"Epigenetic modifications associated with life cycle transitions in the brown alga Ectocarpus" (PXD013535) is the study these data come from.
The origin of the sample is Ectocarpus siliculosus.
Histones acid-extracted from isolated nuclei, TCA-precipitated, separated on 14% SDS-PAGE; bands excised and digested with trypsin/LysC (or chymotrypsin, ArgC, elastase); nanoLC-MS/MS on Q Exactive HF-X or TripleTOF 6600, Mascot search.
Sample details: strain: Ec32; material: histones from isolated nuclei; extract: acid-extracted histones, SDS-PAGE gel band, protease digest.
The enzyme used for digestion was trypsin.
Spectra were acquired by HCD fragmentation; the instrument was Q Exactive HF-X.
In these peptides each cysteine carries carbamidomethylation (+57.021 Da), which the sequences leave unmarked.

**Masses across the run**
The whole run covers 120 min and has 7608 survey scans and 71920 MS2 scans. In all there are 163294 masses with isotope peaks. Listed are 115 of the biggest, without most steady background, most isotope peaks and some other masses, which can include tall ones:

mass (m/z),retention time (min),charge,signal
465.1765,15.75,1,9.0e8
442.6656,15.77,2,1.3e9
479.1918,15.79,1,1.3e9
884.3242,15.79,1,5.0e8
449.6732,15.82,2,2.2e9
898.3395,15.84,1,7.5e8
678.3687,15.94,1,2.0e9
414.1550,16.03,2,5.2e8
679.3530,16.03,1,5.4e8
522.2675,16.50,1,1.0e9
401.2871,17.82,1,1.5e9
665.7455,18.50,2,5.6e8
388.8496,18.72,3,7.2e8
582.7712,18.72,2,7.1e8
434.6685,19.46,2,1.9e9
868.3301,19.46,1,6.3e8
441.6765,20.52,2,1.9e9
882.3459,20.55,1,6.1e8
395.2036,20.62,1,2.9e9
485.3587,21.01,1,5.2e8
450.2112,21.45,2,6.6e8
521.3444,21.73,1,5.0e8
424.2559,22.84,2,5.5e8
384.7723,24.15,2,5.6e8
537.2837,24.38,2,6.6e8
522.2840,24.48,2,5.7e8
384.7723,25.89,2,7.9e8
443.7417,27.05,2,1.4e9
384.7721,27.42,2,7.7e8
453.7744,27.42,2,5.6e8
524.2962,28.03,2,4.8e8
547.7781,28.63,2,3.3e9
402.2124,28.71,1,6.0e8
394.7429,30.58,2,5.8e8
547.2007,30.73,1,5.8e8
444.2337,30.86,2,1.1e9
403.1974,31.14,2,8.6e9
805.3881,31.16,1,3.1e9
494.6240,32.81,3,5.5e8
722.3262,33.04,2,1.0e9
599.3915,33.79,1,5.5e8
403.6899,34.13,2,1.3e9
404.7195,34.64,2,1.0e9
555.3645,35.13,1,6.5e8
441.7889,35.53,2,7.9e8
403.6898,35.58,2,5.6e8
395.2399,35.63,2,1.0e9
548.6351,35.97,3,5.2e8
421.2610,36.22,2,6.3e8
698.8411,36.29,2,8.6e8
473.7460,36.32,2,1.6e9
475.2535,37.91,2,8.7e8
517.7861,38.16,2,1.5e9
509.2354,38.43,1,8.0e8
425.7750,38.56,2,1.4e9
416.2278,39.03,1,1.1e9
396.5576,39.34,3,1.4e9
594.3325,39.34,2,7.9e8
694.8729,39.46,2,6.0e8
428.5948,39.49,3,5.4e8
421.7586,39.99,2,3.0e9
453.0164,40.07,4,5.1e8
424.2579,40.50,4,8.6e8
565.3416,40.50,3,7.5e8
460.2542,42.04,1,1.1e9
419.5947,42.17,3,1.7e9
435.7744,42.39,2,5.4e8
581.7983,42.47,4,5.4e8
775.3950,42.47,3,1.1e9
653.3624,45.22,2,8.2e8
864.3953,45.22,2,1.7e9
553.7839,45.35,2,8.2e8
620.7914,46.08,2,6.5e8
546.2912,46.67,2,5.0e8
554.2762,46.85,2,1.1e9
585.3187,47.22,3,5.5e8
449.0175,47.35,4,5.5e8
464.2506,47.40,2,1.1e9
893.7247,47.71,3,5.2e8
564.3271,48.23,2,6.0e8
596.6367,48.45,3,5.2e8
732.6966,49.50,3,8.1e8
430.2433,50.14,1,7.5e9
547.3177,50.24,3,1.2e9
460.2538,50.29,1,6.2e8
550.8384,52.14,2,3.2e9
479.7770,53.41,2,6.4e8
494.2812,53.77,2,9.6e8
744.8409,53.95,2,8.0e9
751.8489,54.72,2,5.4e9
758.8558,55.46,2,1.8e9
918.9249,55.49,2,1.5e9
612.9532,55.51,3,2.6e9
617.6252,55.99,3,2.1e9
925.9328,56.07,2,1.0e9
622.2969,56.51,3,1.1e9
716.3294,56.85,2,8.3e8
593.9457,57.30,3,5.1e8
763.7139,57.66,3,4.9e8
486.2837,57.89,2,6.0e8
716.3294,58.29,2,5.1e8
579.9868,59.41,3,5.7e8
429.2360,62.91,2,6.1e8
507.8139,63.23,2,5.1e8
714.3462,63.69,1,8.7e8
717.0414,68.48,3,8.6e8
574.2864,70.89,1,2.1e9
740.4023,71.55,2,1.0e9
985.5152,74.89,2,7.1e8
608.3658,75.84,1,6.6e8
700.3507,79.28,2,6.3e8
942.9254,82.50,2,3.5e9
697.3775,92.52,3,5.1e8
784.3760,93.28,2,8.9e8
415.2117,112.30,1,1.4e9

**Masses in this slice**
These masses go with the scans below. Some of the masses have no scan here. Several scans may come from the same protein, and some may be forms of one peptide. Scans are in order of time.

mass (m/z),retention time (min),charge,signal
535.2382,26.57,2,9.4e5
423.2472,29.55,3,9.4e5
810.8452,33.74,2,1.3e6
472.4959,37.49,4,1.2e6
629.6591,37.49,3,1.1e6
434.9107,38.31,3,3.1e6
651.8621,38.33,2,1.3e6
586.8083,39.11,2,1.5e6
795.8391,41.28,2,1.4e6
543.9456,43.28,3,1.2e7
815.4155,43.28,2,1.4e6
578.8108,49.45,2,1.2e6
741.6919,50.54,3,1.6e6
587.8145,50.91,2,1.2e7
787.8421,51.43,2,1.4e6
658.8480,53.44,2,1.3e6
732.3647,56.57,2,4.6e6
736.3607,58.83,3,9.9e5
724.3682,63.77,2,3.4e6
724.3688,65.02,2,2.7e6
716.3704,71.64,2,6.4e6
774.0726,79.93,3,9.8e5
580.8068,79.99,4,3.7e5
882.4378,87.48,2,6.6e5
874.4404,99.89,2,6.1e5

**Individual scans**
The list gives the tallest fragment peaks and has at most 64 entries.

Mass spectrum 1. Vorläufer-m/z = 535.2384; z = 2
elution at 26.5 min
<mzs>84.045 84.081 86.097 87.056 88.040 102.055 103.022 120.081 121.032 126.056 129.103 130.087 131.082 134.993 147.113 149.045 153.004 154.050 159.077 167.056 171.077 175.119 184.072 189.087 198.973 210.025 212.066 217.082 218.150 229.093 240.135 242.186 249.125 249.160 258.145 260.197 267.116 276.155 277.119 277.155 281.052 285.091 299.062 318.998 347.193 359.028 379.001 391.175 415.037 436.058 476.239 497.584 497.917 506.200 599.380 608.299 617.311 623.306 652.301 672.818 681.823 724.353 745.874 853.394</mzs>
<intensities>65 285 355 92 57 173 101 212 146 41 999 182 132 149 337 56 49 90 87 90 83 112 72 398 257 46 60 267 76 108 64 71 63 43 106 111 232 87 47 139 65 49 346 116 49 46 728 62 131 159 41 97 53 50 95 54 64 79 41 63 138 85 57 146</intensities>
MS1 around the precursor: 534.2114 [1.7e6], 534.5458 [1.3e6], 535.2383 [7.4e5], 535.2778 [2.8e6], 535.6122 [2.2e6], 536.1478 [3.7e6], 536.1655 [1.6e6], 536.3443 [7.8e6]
Identified fragments: 147.113 [y(1) +K], 218.150 [y(2) +A], 347.193 [y(3) +E], 476.239 [y(4) +E], 623.306 [y(5) +F], 724.353 [y(6) +T], 853.394 [y(7) +E], 217.082 [b(2) +SE], 129.103 [y(1)-H2O], 130.087 [y(1)-NH3], 189.087 [a(2)], 84.045 [imm. E-H2O], 84.081 [imm. K-NH3], 102.055 [imm. E], 120.081 [imm. F]
Best match: SEETFEEAK (99%)

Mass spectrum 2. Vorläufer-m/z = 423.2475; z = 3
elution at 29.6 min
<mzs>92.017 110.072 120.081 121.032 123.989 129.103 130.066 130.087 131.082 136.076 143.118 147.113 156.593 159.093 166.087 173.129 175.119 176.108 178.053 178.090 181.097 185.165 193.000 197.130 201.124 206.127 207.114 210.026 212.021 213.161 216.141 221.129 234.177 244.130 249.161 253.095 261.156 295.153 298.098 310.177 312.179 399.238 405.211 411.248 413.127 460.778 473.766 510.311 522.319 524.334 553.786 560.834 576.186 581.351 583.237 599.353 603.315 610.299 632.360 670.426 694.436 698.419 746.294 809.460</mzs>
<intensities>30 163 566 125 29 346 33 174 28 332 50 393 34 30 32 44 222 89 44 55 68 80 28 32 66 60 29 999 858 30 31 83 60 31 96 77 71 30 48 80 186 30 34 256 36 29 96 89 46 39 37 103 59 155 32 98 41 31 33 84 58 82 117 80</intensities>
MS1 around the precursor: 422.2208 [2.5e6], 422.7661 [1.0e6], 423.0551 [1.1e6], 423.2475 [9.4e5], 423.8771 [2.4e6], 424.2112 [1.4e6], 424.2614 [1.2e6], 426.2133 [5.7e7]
Identified fragments: none
Best match: none found

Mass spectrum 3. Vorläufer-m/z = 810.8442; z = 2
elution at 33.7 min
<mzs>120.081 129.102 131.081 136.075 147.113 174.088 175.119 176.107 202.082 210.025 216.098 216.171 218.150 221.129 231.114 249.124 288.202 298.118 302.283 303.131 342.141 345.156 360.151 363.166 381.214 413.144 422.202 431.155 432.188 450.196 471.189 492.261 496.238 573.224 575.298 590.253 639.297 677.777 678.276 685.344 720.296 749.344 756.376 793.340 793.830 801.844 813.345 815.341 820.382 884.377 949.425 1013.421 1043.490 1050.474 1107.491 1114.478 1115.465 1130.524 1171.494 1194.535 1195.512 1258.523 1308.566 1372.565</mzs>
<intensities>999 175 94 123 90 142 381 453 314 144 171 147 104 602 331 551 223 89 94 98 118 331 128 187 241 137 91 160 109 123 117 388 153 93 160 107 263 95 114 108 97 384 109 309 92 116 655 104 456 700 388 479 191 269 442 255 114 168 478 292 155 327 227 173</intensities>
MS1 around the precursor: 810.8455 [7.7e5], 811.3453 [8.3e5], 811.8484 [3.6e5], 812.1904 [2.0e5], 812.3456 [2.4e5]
Identified fragments: 813.345 [y(6)], 884.377 [y(7) +A], 1013.421 [y(8) +E], 1114.478 [y(9) +T], 1171.494 [y(10) +G], 1258.523 [y(11) +S], 1372.565 [y(12) +N], 249.124 [b(2) +FT], 363.166 [b(3) +N], 450.196 [b(4) +S], 749.344 [y(6)-CH4SO], 820.382 [y(7)-CH4SO], 949.425 [y(8)-CH4SO], 1050.474 [y(9)-CH4SO], 1107.491 [y(10)-CH4SO], 1308.566 [y(12)-CH4SO], 677.777 [y(12)-H2O++], 678.276 [y(12)-NH3++], 231.114 [b(2)-H2O], 345.156 [b(3)-H2O], 432.188 [b(4)-H2O], 590.253 [b(6)-H2O], 221.129 [a(2)], 422.202 [a(4)], 801.844 [p-H2O++], 174.088 [int NS-CO], 202.082 [int NS], 216.098 [int TN], 303.131 [int TNS], 360.151 [int TNSG], 120.081 [imm. F]
Best match: FTNSGTEACM[Oxidation]GM[Oxidation]LR[Methyl] (90%); alternatively FTNSGTE[Methyl]ACM[Oxidation]GM[Oxidation]LR (5%)

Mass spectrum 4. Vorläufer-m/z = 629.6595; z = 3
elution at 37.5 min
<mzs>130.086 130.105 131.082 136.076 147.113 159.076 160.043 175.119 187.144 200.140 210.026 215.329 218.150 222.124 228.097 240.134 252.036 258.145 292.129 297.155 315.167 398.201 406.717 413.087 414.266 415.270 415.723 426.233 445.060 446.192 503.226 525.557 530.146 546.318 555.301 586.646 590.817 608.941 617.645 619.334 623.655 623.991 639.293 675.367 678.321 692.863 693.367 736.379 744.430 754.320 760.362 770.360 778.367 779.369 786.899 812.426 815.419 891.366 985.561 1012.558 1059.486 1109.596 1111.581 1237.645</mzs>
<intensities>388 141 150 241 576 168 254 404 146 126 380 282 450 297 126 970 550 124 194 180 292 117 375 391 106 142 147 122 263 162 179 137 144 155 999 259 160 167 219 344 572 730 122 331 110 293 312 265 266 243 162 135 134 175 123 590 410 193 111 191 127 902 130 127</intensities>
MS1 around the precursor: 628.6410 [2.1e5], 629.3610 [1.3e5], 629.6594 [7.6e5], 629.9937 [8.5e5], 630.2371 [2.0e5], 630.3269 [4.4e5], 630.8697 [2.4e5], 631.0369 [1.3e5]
Identified fragments: 147.113 [y(1) +K], 218.150 [y(2) +A], 546.318 [y(5) +NTL], 675.367 [y(6) +E], 812.426 [y(7) +H], 406.717 [y(7)++], 1012.558 [y(9) +SL], 1109.596 [y(10) +P], 555.301 [y(10)++], 590.817 [y(11)++ +A], 1237.645 [y(12) +G], 619.334 [y(12)++], 692.863 [y(13)++ +F], 736.379 [y(14)++ +S], 786.899 [y(15)++ +T], 815.419 [y(16)++ +G], 586.646 [y(17)+++ +K], 258.145 [b(2) +EK], 315.167 [b(3) +G], 778.367 [b(8)], 130.086 [y(1)-NH3], 200.140 [y(2)-H2O], 414.266 [y(4)-H2O], 240.134 [b(2)-H2O], 297.155 [b(3)-H2O], 398.201 [b(4)-H2O], 760.362 [b(8)-H2O], 770.360 [b(15)-NH3++], 623.655 [p-H2O+++], 623.991 [p-NH3+++], 131.082 [int GT-CO], 159.076 [int GT], 292.129 [int SFG], 678.321 [int PSLHEN], 693.367 [y(13)++ isotope]
Best match: EKGTSFGAPSLHENTLAK (99%)

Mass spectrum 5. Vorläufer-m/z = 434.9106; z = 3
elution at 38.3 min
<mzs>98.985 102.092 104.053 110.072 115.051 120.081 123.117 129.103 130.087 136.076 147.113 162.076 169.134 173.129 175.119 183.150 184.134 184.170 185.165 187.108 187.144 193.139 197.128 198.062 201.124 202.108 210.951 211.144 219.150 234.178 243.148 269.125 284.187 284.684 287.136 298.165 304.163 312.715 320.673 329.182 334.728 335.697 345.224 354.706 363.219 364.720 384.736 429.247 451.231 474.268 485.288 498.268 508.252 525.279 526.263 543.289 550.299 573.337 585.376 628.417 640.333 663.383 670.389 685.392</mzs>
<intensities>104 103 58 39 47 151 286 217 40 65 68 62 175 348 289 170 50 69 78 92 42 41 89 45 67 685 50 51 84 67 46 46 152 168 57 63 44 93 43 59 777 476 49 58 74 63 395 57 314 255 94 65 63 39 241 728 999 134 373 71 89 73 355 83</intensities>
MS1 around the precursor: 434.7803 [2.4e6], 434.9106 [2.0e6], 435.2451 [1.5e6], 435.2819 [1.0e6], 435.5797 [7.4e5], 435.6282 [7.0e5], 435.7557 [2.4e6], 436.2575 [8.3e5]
Identified fragments: 175.119 [y(1) +R], 304.163 [y(2) +E], 451.231 [y(3) +F], 550.299 [y(4) +V], 663.383 [y(5) +I], 429.247 [b(5)], 543.289 [b(6) +N], 320.673 [b(7)++ +P], 287.136 [y(2)-NH3], 525.279 [b(6)-H2O], 526.263 [b(6)-NH3], 269.125 [int GNP], 120.081 [imm. F]
Best match: KSVGGNPIVFER (99%)

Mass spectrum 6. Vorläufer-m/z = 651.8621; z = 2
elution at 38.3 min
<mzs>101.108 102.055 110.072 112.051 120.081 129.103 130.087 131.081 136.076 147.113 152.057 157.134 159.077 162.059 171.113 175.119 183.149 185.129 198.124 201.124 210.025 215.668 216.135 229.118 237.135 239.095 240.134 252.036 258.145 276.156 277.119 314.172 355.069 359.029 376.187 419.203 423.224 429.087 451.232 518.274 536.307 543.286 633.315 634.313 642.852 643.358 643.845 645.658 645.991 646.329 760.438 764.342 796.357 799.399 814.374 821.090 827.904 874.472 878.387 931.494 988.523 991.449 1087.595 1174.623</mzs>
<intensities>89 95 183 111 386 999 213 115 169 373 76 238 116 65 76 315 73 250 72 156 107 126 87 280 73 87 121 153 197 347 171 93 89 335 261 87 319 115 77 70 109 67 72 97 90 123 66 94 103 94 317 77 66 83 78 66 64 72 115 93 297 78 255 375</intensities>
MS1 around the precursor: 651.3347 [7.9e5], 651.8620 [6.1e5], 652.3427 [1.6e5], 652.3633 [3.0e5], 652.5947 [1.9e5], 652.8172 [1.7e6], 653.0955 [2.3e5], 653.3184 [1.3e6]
Same neutral mass as scan 5, in a different charge state and at about the same time. The peaks in common include that scan's b(6), y(1) and y(3).
Identified fragments: 175.119 [y(1) +R], 451.232 [y(3) +FE], 760.438 [y(6) +PIV], 874.472 [y(7) +N], 931.494 [y(8) +G], 988.523 [y(9) +G], 1087.595 [y(10) +V], 1174.623 [y(11) +S], 216.135 [b(2) +KS], 543.286 [b(6)], 198.124 [b(2)-H2O], 101.108 [a(1)], 642.852 [p-H2O++], 376.187 [int VFE], 102.055 [imm. E], 120.081 [imm. F], 643.358 [p-H2O++ isotope]
Best match: KSVGGNPIVFER (99%)

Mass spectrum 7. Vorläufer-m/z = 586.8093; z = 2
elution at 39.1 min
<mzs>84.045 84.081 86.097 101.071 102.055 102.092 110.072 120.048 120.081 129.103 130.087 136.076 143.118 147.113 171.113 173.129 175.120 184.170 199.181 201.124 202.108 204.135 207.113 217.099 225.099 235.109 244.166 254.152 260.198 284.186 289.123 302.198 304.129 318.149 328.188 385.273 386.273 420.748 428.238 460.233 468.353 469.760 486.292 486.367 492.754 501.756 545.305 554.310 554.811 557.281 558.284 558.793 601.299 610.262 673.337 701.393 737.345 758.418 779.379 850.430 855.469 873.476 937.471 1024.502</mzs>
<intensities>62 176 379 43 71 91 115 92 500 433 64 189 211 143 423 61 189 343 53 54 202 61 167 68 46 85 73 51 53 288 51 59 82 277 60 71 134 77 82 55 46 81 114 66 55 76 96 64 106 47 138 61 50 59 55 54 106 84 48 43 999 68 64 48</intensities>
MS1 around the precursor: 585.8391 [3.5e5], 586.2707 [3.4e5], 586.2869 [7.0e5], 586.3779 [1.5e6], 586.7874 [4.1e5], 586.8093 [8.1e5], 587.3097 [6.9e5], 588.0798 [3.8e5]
Identified fragments: 175.120 [y(1) +R], 545.305 [y(5)], 701.393 [y(7) +GV], 758.418 [y(8) +G], 855.469 [y(9) +P], 428.238 [y(9)++], 501.756 [y(10)++ +M[Oxidation]], 171.113 [b(2) +GI], 318.149 [b(3) +M[Oxidation]], 469.760 [y(10)-CH4SO++], 492.754 [y(10)-H2O++], 254.152 [b(3)-CH4SO], 143.118 [a(2)], 554.811 [p-CH4SO++], 86.097 [imm. L/I]
Best match: GIM[Oxidation]PGGVSSPVR (99%)

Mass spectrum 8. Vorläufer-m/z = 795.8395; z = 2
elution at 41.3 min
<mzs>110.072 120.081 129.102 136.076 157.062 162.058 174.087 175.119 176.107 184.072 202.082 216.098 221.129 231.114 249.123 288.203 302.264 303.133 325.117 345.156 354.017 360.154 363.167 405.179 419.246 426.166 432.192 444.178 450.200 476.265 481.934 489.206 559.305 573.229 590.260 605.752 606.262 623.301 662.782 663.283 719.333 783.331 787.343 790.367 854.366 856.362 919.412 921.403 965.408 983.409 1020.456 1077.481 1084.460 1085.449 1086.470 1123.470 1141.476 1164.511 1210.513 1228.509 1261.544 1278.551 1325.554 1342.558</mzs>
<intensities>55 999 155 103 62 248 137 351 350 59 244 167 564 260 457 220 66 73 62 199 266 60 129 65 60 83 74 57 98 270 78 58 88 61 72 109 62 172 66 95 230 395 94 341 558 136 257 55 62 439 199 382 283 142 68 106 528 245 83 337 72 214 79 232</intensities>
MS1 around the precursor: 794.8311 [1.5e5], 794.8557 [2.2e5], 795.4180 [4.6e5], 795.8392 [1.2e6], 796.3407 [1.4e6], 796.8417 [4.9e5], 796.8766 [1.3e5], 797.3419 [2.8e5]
Against scan 3, the neutral mass is about 30.01 Da lighter. The peaks in common include that scan's b(2), b(3) and b(4). Moved by the same mass: that scan's y(6) to 783.331, y(7) to 854.366, y(8) to 983.409, y(9) to 1084.460, y(10) to 1141.476.
Identified fragments: 175.119 [y(1) +R], 288.203 [y(2) +L], 419.246 [y(3) +M], 476.265 [y(4) +G], 623.301 [y(5) +M[Oxidation]], 783.331 [y(6) +C], 854.366 [y(7) +A], 983.409 [y(8) +E], 1084.460 [y(9) +T], 1141.476 [y(10) +G], 1228.509 [y(11) +S], 1342.558 [y(12) +N], 249.123 [b(2) +FT], 363.167 [b(3) +N], 450.200 [b(4) +S], 559.305 [y(5)-CH4SO], 719.333 [y(6)-CH4SO], 790.367 [y(7)-CH4SO], 919.412 [y(8)-CH4SO], 965.408 [y(8)-H2O], 1020.456 [y(9)-CH4SO], 1077.481 [y(10)-CH4SO], 1123.470 [y(10)-H2O], 1164.511 [y(11)-CH4SO], 1210.513 [y(11)-H2O], 605.752 [y(11)-H2O++], 1278.551 [y(12)-CH4SO], 662.782 [y(12)-H2O++], 231.114 [b(2)-H2O], 345.156 [b(3)-H2O], 432.192 [b(4)-H2O], 489.206 [b(5)-H2O], 590.260 [b(6)-H2O], 221.129 [a(2)], 174.087 [int NS-CO], 184.072 [int NS-H2O], 202.082 [int NS], 216.098 [int TN], 303.133 [int TNS], 360.154 [int TNSG], 120.081 [imm. F], 663.283 [y(12)-H2O++ isotope]
Best match: FTNSGTEACM[Oxidation]GMLR (98%)

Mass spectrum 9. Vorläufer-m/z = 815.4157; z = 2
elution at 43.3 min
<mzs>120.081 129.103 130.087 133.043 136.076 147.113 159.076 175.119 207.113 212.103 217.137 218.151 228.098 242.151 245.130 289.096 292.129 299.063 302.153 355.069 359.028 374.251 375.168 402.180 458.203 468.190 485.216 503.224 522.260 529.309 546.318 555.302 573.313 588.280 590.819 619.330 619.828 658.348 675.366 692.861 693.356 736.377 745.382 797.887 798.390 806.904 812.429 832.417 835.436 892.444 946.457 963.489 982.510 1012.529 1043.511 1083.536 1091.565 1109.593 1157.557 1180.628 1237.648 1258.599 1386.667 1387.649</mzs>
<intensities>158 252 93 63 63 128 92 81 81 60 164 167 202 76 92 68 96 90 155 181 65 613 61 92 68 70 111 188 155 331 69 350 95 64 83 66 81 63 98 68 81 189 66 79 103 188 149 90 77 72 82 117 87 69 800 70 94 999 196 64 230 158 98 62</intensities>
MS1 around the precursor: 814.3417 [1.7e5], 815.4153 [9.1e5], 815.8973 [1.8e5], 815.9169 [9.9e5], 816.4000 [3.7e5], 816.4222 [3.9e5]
Compared with scan 4, the neutral mass is about 257.14 Da lighter. The peaks in common include scan 4's y(7), y(10), y(10)++, y(11)++, y(12), y(12)++, y(13)++ and y(14)++.
Identified fragments: 147.113 [y(1) +K], 218.151 [y(2) +A], 546.318 [y(5) +NTL], 675.366 [y(6) +E], 812.429 [y(7) +H], 1012.529 [y(9) +SL], 1109.593 [y(10) +P], 555.302 [y(10)++], 1180.628 [y(11) +A], 590.819 [y(11)++], 1237.648 [y(12) +G], 619.330 [y(12)++], 692.861 [y(13)++ +F], 736.377 [y(14)++ +S], 159.076 [b(2) +GT], 129.103 [y(1)-H2O], 130.087 [y(1)-NH3], 658.348 [y(6)-NH3], 1091.565 [y(10)-H2O], 228.098 [b(3)-H2O], 375.168 [b(4)-H2O], 503.224 [b(6)-H2O], 806.904 [p-NH3++], 292.129 [int SFG], 120.081 [imm. F], 619.828 [y(12)++ isotope]
Best match: GTSFGAPSLHENTLAK (99%)

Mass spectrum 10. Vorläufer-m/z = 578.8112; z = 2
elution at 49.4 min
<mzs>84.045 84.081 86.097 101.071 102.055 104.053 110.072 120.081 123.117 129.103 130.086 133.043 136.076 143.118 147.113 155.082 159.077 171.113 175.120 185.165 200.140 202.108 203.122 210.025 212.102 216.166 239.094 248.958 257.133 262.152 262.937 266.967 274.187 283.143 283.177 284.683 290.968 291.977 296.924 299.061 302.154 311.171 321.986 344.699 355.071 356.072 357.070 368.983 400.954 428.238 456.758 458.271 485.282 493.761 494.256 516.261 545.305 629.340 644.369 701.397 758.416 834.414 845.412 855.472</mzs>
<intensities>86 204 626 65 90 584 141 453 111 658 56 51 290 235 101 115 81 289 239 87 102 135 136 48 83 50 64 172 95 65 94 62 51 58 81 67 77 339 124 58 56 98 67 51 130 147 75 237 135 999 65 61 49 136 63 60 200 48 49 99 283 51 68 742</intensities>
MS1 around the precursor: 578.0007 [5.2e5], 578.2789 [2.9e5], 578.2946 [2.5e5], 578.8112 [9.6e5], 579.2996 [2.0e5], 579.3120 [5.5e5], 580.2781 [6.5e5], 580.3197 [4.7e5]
Relative to scan 7, this peptide measures about 16.00 Da lighter. Recurring here: scan 7's b(2), y(1), y(5), y(7), y(8), y(9) and y(9)++. Moved by the same mass, divided by the ion's charge: scan 7's b(3) to 302.154, y(10)++ to 493.761.
Identified fragments: 175.120 [y(1) +R], 274.187 [y(2) +V], 458.271 [y(4) +SP], 545.305 [y(5) +S], 644.369 [y(6) +V], 701.397 [y(7) +G], 758.416 [y(8) +G], 855.472 [y(9) +P], 428.238 [y(9)++], 493.761 [y(10)++ +M], 171.113 [b(2) +GI], 302.154 [b(3) +M], 143.118 [a(2)], 155.082 [int PG], 212.102 [int PGG], 311.171 [int PGGV], 86.097 [imm. L/I], 104.053 [imm. M]
Best match: GIMPGGVSSPVR (99%)

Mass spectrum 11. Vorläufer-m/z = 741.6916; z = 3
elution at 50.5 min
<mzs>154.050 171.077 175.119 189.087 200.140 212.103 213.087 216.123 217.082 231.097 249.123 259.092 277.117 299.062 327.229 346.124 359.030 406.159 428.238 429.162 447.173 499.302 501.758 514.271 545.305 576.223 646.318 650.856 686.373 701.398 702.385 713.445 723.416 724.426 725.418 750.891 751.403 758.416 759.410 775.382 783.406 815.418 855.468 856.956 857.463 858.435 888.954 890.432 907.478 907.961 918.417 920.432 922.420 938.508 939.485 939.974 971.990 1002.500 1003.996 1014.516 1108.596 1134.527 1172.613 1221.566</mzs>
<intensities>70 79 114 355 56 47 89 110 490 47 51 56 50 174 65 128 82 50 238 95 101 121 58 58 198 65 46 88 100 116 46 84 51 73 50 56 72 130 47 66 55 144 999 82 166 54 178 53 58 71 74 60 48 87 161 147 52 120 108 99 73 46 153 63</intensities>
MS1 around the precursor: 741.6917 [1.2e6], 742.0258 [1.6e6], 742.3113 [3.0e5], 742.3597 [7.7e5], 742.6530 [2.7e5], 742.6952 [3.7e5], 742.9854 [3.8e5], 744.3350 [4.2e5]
Against scan 7, the neutral mass is about 1050.45 Da heavier. Shared peaks include that scan's y(1), y(5), y(7), y(8), y(9), y(9)++ and y(10)++. Shifted by that mass: scan 7's b(2) to 1221.566 (b(11) here).
Identified fragments: 175.119 [y(1) +R], 545.305 [y(5)], 701.398 [y(7) +GV], 758.416 [y(8) +G], 855.468 [y(9) +P], 428.238 [y(9)++], 1002.500 [y(10) +M[Oxidation]], 501.758 [y(10)++], 1172.613 [y(12) +GI], 650.856 [y(13)++ +K], 686.373 [y(14)++ +A], 750.891 [y(15)++ +E], 815.418 [y(16)++ +E], 888.954 [y(17)++ +F], 1003.996 [y(19)++ +ET], 217.082 [b(2) +SE], 346.124 [b(3) +E], 447.173 [b(4) +T], 1221.566 [b(11)], 938.508 [y(10)-CH4SO], 856.956 [y(17)-CH4SO++], 429.162 [b(4)-H2O], 189.087 [a(2)], 200.140 [int AK], 212.103 [int PGG], 213.087 [int ET-H2O], 231.097 [int ET], 249.123 [int TF], 259.092 [int EE], 277.117 [int FE], 406.159 [int FEE], 857.463 [y(17)-CH4SO++ isotope]
Best match: SEETFEEAKGIM[Oxidation]PGGVSSPVR (99%)

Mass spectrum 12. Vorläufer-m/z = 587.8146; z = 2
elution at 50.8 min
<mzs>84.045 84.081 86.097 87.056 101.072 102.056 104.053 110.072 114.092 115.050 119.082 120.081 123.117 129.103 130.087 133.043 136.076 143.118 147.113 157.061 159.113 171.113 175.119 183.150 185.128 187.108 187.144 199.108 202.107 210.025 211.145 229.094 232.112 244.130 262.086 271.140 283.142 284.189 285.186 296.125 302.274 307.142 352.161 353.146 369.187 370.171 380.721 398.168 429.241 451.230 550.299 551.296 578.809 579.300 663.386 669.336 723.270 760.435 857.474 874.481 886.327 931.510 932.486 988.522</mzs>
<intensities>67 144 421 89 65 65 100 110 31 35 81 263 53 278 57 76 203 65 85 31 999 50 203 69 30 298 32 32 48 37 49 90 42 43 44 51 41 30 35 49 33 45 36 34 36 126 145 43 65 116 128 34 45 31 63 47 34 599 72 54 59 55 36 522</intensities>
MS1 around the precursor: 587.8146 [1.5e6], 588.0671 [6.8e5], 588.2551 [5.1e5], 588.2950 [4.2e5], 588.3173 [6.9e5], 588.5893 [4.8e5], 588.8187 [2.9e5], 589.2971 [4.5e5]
Relative to scan 6, this peptide measures about 128.10 Da lighter. Recurring here: that scan's y(1), y(3), y(6), y(7), y(8) and y(9).
Identified fragments: 175.119 [y(1) +R], 451.230 [y(3) +FE], 550.299 [y(4) +V], 663.386 [y(5) +I], 760.435 [y(6) +P], 380.721 [y(6)++], 874.481 [y(7) +N], 931.510 [y(8) +G], 988.522 [y(9) +G], 187.108 [b(2) +SV], 244.130 [b(3) +G], 283.142 [b(4)-H2O], 398.168 [b(5)-NH3], 159.113 [a(2)], 578.809 [p-H2O++], 579.300 [p-NH3++], 115.050 [int GG], 183.150 [int PI-CO], 211.145 [int PI], 229.094 [int GGN], 84.045 [imm. E-H2O], 86.097 [imm. L/I], 87.056 [imm. N], 102.056 [imm. E], 120.081 [imm. F]
Best match: SVGGNPIVFER (99%)

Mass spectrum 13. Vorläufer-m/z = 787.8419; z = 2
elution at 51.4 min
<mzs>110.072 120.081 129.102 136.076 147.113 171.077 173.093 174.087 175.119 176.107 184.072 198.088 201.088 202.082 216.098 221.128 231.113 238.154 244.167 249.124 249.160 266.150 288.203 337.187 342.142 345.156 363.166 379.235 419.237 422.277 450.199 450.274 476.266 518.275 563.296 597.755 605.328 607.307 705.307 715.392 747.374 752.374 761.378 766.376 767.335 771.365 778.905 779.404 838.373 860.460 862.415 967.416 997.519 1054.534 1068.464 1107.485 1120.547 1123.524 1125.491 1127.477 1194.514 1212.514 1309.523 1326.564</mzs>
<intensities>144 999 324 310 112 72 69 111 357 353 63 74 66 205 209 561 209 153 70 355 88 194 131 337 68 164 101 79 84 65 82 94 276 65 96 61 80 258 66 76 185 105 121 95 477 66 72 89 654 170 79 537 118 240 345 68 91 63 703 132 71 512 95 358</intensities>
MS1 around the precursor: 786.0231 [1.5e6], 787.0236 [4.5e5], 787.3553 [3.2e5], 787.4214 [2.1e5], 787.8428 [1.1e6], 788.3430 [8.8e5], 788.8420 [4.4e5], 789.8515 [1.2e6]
Relative to scan 8, the neutral mass is about 16.00 Da lighter. Shared peaks include scan 8's b(2), b(3), b(4), y(1), y(2) and y(4). Shifted by that mass: scan 8's y(5) to 607.307, y(6) to 767.335, y(7) to 838.373, y(8) to 967.416, y(9) to 1068.464.
Identified fragments: 175.119 [y(1) +R], 288.203 [y(2) +L], 476.266 [y(4) +GM], 607.307 [y(5) +M], 767.335 [y(6) +C], 838.373 [y(7) +A], 967.416 [y(8) +E], 1068.464 [y(9) +T], 1125.491 [y(10) +G], 1212.514 [y(11) +S], 1326.564 [y(12) +N], 249.124 [b(2) +FT], 363.166 [b(3) +N], 450.199 [b(4) +S], 1107.485 [y(10)-H2O], 1194.514 [y(11)-H2O], 597.755 [y(11)-H2O++], 1309.523 [y(12)-NH3], 705.307 [y(13)-H2O++], 231.113 [b(2)-H2O], 345.156 [b(3)-H2O], 221.128 [a(2)], 173.093 [int EA-CO], 174.087 [int NS-CO], 184.072 [int NS-H2O], 198.088 [int TN-H2O], 201.088 [int EA], 202.082 [int NS], 216.098 [int TN], 120.081 [imm. F]
Best match: FTNSGTEACMGMLR (99%)

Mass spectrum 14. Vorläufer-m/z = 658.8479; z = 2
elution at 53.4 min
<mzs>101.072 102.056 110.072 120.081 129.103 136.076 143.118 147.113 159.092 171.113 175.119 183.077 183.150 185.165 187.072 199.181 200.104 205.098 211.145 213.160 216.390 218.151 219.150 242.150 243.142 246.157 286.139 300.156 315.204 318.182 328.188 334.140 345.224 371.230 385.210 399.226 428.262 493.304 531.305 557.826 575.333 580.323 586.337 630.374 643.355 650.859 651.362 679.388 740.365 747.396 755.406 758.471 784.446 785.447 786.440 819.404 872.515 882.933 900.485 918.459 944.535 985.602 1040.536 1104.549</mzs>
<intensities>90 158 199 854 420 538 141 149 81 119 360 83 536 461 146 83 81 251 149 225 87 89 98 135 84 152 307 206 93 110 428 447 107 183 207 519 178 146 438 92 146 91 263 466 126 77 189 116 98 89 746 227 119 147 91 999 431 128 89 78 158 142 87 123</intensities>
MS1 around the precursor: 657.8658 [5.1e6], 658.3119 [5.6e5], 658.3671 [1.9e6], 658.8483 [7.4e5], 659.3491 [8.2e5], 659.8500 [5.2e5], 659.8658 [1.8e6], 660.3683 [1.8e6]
Identified fragments: 175.119 [y(1) +R], 819.404 [y(7)], 213.160 [b(2) +VI], 328.188 [b(3) +D], 399.226 [b(4) +A], 755.406 [y(7)-CH4SO], 1040.536 [y(10)-CH4SO], 185.165 [a(2)], 371.230 [a(4)], 286.139 [int DAV], 300.156 [int IDA]
Best match: VIDAVPSVDM[Oxidation]VR (70%)

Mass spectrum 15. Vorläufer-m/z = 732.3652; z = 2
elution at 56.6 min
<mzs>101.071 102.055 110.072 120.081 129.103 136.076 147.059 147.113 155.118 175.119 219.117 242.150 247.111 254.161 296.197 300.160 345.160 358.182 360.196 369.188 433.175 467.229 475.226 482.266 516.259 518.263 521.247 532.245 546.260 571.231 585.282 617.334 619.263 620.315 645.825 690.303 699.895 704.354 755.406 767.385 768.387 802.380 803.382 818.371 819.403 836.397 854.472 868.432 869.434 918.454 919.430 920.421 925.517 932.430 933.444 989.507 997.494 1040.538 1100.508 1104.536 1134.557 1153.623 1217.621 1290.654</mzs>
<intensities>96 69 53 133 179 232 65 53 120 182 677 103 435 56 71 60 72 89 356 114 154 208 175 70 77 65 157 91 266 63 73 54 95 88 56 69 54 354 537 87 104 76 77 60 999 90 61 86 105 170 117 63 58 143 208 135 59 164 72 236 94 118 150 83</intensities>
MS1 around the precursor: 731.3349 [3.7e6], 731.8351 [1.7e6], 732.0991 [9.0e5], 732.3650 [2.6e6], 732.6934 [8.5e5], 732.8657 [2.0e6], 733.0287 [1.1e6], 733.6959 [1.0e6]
Identified fragments: 175.119 [y(1) +R], 819.403 [y(7)], 989.507 [y(9) +AV], 1104.536 [y(10) +D], 1217.621 [y(11) +I], 247.111 [b(2) +M[Oxidation]V], 360.196 [b(3) +I], 475.226 [b(4) +D], 546.260 [b(5) +A], 755.406 [y(7)-CH4SO], 802.380 [y(7)-NH3], 854.472 [y(8)-CH4SO], 925.517 [y(9)-CH4SO], 1040.538 [y(10)-CH4SO], 1153.623 [y(11)-CH4SO], 296.197 [b(3)-CH4SO], 219.117 [a(2)], 518.263 [a(5)], 803.382 [y(7)-NH3 isotope]
Best match: M[Oxidation]VIDAVPSVDM[Oxidation]VR (99%)

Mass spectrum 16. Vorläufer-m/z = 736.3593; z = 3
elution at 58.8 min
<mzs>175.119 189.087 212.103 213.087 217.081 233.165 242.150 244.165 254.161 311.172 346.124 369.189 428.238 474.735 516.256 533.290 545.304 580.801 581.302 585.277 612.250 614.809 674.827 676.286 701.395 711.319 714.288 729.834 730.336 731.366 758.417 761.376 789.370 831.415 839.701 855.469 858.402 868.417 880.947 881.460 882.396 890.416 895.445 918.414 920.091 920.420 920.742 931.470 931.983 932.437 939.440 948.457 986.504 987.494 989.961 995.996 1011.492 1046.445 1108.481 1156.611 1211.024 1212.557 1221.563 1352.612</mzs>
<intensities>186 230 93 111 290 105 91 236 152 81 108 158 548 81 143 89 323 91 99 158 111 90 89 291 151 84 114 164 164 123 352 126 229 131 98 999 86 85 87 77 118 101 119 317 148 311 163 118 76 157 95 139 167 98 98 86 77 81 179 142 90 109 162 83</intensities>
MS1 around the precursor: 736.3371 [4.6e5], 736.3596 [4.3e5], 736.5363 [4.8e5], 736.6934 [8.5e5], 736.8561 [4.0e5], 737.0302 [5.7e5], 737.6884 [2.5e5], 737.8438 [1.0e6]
Compared with scan 11, the neutral mass is about 16.00 Da lighter. The peaks in common include that scan's b(3), b(11), y(1), y(5), y(7), y(8), y(9) and y(9)++. Moved by the same mass, divided by the ion's charge: scan 11's y(10) to 986.504, y(12) to 1156.611, y(17)++ to 880.947, y(19)++ to 995.996.
Identified fragments: 175.119 [y(1) +R], 545.304 [y(5)], 701.395 [y(7) +GV], 758.417 [y(8) +G], 855.469 [y(9) +P], 428.238 [y(9)++], 986.504 [y(10) +M], 1156.611 [y(12) +GI], 880.947 [y(17)++], 931.470 [y(18)++ +T], 995.996 [y(19)++ +E], 217.081 [b(2) +SE], 346.124 [b(3) +E], 1108.481 [b(10)], 1221.563 [b(11) +I], 1352.612 [b(12) +M], 987.494 [y(19)-NH3++], 189.087 [a(2)], 212.103 [int PGG], 311.172 [int PGGV]
Best match: SEETFEEAKGIMPGGVSSPVR (99%)

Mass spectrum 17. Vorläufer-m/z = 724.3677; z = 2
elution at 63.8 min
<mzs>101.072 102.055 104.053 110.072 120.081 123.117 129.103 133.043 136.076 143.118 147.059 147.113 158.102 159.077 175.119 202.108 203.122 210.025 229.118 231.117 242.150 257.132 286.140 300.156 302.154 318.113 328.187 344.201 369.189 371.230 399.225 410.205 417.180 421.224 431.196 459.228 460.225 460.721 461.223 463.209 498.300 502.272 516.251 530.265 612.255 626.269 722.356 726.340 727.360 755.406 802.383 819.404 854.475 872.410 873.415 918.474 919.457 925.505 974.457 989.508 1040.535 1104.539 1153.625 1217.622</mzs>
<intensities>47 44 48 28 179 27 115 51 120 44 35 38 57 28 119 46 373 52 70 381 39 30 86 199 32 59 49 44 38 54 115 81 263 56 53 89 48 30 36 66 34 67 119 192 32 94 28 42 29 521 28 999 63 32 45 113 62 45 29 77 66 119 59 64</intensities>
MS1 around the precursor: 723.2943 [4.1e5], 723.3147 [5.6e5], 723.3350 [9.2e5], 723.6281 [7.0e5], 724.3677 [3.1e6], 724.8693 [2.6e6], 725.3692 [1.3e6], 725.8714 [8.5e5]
Against scan 15, this peptide measures about 15.99 Da lighter. Recurring here: that scan's y(1), y(7), y(9), y(10) and y(11). Shifted by that mass: scan 15's b(2) to 231.117, b(3) to 344.201, b(4) to 459.228, b(5) to 530.265.
Identified fragments: 175.119 [y(1) +R], 421.224 [y(3) +M[Oxidation]V], 722.356 [y(6) +SVD], 819.404 [y(7) +P], 410.205 [y(7)++], 918.474 [y(8) +V], 989.508 [y(9) +A], 1104.539 [y(10) +D], 1217.622 [y(11) +I], 231.117 [b(2) +MV], 344.201 [b(3) +I], 459.228 [b(4) +D], 530.265 [b(5) +A], 755.406 [y(7)-CH4SO], 802.383 [y(7)-NH3], 854.475 [y(8)-CH4SO], 1040.535 [y(10)-CH4SO], 1153.625 [y(11)-CH4SO], 203.122 [a(2)], 502.272 [a(5)], 229.118 [int ID], 286.140 [int DAV], 300.156 [int IDA], 328.187 [int VID], 399.225 [int VIDA], 104.053 [imm. M]
Best match: MVIDAVPSVDM[Oxidation]VR (99%)

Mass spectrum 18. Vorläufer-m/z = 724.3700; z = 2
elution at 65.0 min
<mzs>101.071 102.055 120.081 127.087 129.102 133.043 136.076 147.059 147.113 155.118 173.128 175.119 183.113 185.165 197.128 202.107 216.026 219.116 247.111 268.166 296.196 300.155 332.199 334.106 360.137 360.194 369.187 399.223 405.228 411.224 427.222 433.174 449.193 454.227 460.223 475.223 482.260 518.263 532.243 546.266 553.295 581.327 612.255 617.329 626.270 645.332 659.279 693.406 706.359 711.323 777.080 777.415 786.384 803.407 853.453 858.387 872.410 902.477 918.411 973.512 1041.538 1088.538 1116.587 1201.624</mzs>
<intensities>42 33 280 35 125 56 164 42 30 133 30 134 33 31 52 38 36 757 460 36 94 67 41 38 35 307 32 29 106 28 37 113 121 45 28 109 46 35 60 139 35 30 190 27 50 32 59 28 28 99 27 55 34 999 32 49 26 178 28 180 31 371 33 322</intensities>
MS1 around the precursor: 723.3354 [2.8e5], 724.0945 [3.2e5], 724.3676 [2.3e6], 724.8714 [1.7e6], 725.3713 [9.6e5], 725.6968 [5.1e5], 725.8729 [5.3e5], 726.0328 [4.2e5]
Against scan 15, this peptide measures about 15.99 Da lighter. Recurring here: that scan's b(2), b(3), b(4) and y(1). Moved by the same mass: scan 15's y(7) to 803.407, y(9) to 973.512, y(10) to 1088.538, y(11) to 1201.624.
Identified fragments: 175.119 [y(1) +R], 405.228 [y(3) +MV], 706.359 [y(6) +SVD], 803.407 [y(7) +P], 902.477 [y(8) +V], 973.512 [y(9) +A], 1088.538 [y(10) +D], 1201.624 [y(11) +I], 247.111 [b(2) +M[Oxidation]V], 360.194 [b(3) +I], 475.223 [b(4) +D], 645.332 [b(6) +AV], 786.384 [y(7)-NH3], 183.113 [b(2)-CH4SO], 296.196 [b(3)-CH4SO], 411.224 [b(4)-CH4SO], 482.260 [b(5)-CH4SO], 581.327 [b(6)-CH4SO], 219.116 [a(2)], 332.199 [a(3)], 617.329 [a(6)], 197.128 [int VP], 268.166 [int AVP], 300.155 [int IDA], 399.223 [int VIDA], 433.174 [int SVDM]
Best match: M[Oxidation]VIDAVPSVDMVR (99%)

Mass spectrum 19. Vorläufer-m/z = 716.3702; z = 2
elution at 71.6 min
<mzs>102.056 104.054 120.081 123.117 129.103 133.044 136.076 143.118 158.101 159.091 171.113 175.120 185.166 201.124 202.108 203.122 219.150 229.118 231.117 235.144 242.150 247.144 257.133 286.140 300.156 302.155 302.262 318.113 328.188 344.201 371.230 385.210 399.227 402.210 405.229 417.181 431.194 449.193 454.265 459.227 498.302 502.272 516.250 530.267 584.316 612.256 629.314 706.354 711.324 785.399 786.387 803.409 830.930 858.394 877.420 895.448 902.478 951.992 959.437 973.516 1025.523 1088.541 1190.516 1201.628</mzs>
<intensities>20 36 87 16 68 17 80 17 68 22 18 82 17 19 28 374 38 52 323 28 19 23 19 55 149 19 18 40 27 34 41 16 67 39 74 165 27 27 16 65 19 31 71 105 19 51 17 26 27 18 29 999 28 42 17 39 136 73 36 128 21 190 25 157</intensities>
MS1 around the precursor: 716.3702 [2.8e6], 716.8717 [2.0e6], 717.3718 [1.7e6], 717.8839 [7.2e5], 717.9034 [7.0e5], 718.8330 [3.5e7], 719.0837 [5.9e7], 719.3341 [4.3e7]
Compared with scan 17, the neutral mass is about 16.00 Da lighter. The peaks in common include scan 17's b(2), b(3), b(4), b(5) and y(1). Shifted by that mass, divided by the ion's charge: that scan's y(3) to 405.229, y(6) to 706.354, y(7) to 803.409, y(7)++ to 402.210, y(8) to 902.478.
Identified fragments: 175.120 [y(1) +R], 405.229 [y(3) +MV], 706.354 [y(6) +SVD], 803.409 [y(7) +P], 402.210 [y(7)++], 902.478 [y(8) +V], 973.516 [y(9) +A], 1088.541 [y(10) +D], 1201.628 [y(11) +I], 231.117 [b(2) +MV], 344.201 [b(3) +I], 459.227 [b(4) +D], 530.267 [b(5) +A], 785.399 [y(7)-H2O], 786.387 [y(7)-NH3], 203.122 [a(2)], 502.272 [a(5)], 143.118 [int AV-CO], 171.113 [int AV], 201.124 [int ID-CO], 229.118 [int ID], 286.140 [int DAV], 300.156 [int IDA], 328.188 [int VID], 399.227 [int VIDA], 104.054 [imm. M]
Best match: MVIDAVPSVDMVR (99%)

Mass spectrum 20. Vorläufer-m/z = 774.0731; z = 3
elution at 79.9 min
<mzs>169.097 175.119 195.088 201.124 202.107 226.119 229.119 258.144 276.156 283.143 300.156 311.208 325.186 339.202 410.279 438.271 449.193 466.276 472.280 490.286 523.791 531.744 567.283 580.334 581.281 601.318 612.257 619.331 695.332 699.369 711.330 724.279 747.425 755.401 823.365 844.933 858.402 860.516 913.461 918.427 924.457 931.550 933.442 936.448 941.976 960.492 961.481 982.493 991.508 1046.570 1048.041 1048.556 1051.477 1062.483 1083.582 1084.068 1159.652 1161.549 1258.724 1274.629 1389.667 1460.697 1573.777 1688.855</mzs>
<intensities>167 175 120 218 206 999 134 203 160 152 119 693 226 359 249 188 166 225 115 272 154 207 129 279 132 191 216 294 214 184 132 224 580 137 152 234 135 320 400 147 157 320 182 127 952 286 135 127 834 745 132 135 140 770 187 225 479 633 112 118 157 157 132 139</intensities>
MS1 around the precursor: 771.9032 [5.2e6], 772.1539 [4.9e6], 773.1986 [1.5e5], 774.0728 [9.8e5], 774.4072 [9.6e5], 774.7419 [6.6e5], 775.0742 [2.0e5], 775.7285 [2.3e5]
Identified fragments: 276.156 [y(2) +EK], 490.286 [y(4) +TL], 619.331 [y(5) +E], 747.425 [y(6) +K], 860.516 [y(7) +I], 931.550 [y(8) +A], 466.276 [y(8)++], 1046.570 [y(9) +D], 523.791 [y(9)++], 1159.652 [y(10) +L], 580.334 [y(10)++], 1258.724 [y(11) +V], 1688.855 [y(15)], 844.933 [y(15)++], 913.461 [y(16)++ +H], 941.976 [y(17)++ +G], 991.508 [y(18)++ +V], 1048.041 [y(19)++ +I], 1083.582 [y(20)++ +A], 226.119 [b(3) +GPA], 339.202 [b(4) +I], 438.271 [b(5) +V], 933.442 [b(10)], 1062.483 [b(11) +E], 531.744 [b(11)++], 1161.549 [b(12) +V], 581.281 [b(12)++], 1274.629 [b(13) +L], 1389.667 [b(14) +D], 695.332 [b(14)++], 1460.697 [b(15) +A], 1573.777 [b(16) +I], 258.144 [y(2)-H2O], 472.280 [y(4)-H2O], 601.318 [y(5)-H2O], 982.493 [y(18)-H2O++], 311.208 [a(4)], 410.279 [a(5)], 169.097 [int PA], 195.088 [int GH], 201.124 [int EV-CO], 229.119 [int EV], 300.156 [int LDA]
Best match: GPAIVGHADDEVLDAIKETLEK (99%)

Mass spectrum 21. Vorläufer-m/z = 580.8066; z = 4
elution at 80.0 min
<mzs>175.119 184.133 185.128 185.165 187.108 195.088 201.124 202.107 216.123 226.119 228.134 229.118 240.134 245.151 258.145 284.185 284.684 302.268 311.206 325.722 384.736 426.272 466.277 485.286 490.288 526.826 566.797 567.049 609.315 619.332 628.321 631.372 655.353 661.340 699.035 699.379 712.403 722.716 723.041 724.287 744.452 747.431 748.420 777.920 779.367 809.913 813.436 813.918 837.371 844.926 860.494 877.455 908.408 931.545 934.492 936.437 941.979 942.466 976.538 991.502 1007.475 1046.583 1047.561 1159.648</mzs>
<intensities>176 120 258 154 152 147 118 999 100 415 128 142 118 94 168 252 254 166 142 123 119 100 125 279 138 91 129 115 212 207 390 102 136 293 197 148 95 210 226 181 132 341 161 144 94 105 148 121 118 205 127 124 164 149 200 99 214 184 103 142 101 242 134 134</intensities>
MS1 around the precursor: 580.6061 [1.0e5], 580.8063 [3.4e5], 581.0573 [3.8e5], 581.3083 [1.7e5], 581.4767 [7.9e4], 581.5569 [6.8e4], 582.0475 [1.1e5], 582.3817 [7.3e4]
The same neutral mass as scan 20, at another charge and at about the same time. The peaks in common include scan 20's y(6), y(8), y(8)++, y(9), y(10), y(15)++, y(17)++ and y(18)++.
Identified fragments: 490.288 [y(4)], 619.332 [y(5) +E], 747.431 [y(6) +K], 860.494 [y(7) +I], 931.545 [y(8) +A], 466.277 [y(8)++], 1046.583 [y(9) +D], 1159.648 [y(10) +L], 844.926 [y(15)++], 609.315 [y(16)+++ +H], 941.979 [y(17)++ +G], 628.321 [y(17)+++], 991.502 [y(18)++ +V], 661.340 [y(18)+++], 699.035 [y(19)+++ +I], 722.716 [y(20)+++ +A], 226.119 [b(3) +GPA], 258.145 [y(2)-H2O]
Best match: GPAIVGHADDEVLDAIKETLEK (99%)

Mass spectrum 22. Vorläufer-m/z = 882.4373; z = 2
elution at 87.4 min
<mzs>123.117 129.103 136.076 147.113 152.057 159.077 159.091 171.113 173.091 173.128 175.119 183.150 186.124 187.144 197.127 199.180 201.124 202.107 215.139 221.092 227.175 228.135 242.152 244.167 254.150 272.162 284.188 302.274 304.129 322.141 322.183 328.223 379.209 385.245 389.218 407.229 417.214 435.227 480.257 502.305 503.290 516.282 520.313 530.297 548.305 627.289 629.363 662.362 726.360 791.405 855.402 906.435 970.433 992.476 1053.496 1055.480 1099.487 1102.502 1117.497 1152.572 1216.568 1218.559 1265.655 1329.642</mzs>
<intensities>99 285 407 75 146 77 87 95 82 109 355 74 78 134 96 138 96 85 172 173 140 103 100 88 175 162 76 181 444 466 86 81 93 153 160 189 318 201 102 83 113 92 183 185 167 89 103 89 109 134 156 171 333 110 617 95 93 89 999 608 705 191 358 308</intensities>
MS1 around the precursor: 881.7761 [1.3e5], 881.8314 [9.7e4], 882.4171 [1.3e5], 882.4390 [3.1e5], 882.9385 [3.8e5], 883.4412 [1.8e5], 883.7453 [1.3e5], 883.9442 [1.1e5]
Identified fragments: 175.119 [y(1) +R], 322.183 [y(2) +F], 379.209 [y(3) +G], 480.257 [y(4) +T], 627.289 [y(5) +M[Oxidation]], 726.360 [y(6) +V], 855.402 [y(7) +E], 970.433 [y(8) +D], 1117.497 [y(9) +F], 1216.568 [y(10) +V], 1329.642 [y(11) +L], 221.092 [b(2) +YG], 322.141 [b(3) +T], 435.227 [b(4) +L], 548.305 [b(5) +L], 662.362 [y(6)-CH4SO], 791.405 [y(7)-CH4SO], 906.435 [y(8)-CH4SO], 1053.496 [y(9)-CH4SO], 1099.487 [y(9)-H2O], 1152.572 [y(10)-CH4SO], 1265.655 [y(11)-CH4SO], 304.129 [b(3)-H2O], 417.214 [b(4)-H2O], 530.297 [b(5)-H2O], 629.363 [b(6)-H2O], 407.229 [a(4)], 520.313 [a(5)], 159.077 [int GT], 187.144 [int TL-CO], 197.127 [int TL-H2O], 199.180 [int LL-CO], 215.139 [int TL], 227.175 [int LL], 254.150 [int GTL-H2O], 272.162 [int GTL], 328.223 [int TLL], 385.245 [int GTLL], 136.076 [imm. Y]
Best match: YGTLLVFDEVM[Oxidation]TGFR (99%)

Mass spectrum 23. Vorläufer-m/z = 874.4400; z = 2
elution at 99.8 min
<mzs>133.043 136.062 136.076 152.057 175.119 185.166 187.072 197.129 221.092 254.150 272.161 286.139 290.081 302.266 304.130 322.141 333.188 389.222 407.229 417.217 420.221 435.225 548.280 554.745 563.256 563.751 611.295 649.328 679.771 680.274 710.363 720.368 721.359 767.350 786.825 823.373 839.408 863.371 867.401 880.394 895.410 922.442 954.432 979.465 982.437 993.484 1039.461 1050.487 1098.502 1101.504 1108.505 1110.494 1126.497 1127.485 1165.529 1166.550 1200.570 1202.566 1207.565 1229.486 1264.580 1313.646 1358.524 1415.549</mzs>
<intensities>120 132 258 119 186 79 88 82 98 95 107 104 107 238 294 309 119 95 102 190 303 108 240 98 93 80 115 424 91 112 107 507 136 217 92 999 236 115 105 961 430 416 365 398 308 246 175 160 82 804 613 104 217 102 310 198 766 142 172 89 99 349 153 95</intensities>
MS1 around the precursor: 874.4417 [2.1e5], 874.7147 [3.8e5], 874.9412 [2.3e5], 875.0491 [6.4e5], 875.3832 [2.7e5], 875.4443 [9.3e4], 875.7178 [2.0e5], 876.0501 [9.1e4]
Compared with scan 22, this peptide measures about 15.99 Da lighter. The peaks in common include that scan's b(2), b(3), b(4) and y(1). Moved by the same mass: that scan's y(5) to 611.295, y(6) to 710.363, y(7) to 839.408, y(8) to 954.432, y(9) to 1101.504.
Identified fragments: 175.119 [y(1) +R], 611.295 [y(5)], 710.363 [y(6) +V], 839.408 [y(7) +E], 954.432 [y(8) +D], 1101.504 [y(9) +F], 1200.570 [y(10) +V], 1313.646 [y(11) +L], 221.092 [b(2) +YG], 322.141 [b(3) +T], 435.225 [b(4) +L], 304.130 [b(3)-H2O], 417.217 [b(4)-H2O], 407.229 [a(4)], 254.150 [int GTL-H2O], 272.161 [int GTL], 136.076 [imm. Y]
Best match: YGTLLVFDEVMTGFR (99%)

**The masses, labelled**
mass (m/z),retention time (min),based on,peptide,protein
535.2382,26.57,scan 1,SEETFEEAK,GSA
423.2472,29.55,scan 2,no label,-
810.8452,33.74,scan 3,FTNSGTEACM[Oxidation]GM[Oxidation]LR[Methyl] (site uncertain),GSA
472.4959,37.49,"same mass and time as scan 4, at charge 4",EKGTSFGAPSLHENTLAK,GSA
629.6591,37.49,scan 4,EKGTSFGAPSLHENTLAK,GSA
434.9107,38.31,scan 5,KSVGGNPIVFER,GSA
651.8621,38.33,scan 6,KSVGGNPIVFER,GSA
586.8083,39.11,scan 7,GIM[Oxidation]PGGVSSPVR,GSA
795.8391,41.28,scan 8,FTNSGTEACM[Oxidation]GMLR,GSA
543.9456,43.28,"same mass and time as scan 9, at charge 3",GTSFGAPSLHENTLAK,GSA
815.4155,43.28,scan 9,GTSFGAPSLHENTLAK,GSA
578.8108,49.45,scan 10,GIMPGGVSSPVR,GSA
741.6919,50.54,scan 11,SEETFEEAKGIM[Oxidation]PGGVSSPVR,GSA
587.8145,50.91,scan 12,SVGGNPIVFER,GSA
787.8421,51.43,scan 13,FTNSGTEACMGMLR,GSA
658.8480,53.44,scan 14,VIDAVPSVDM[Oxidation]VR (uncertain),"GSA, if the peptide is right"
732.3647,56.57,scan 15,M[Oxidation]VIDAVPSVDM[Oxidation]VR,GSA
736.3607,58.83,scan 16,SEETFEEAKGIMPGGVSSPVR,GSA
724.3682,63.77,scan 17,MVIDAVPSVDM[Oxidation]VR,GSA
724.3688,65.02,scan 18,M[Oxidation]VIDAVPSVDMVR,GSA
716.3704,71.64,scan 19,MVIDAVPSVDMVR,GSA
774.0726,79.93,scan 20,GPAIVGHADDEVLDAIKETLEK,GSA
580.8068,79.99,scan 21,GPAIVGHADDEVLDAIKETLEK,GSA
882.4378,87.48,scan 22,YGTLLVFDEVM[Oxidation]TGFR,GSA
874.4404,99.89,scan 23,YGTLLVFDEVMTGFR,GSA

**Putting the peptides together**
- Scans 1, 3, 4, 5, 6, 7, 8, 9, 10, 11, 12, 13, 15, 16, 17, 18, 19, 20, 21, 22 and 23: 11 peptides of glutamate-1-semialdehyde 2,1-aminomutase (GSA, D7G5Q0). These scans cover residues 63-83, 86-97, 119-183 and 287-301 of its 482 residues. Scan 14 may belong here too.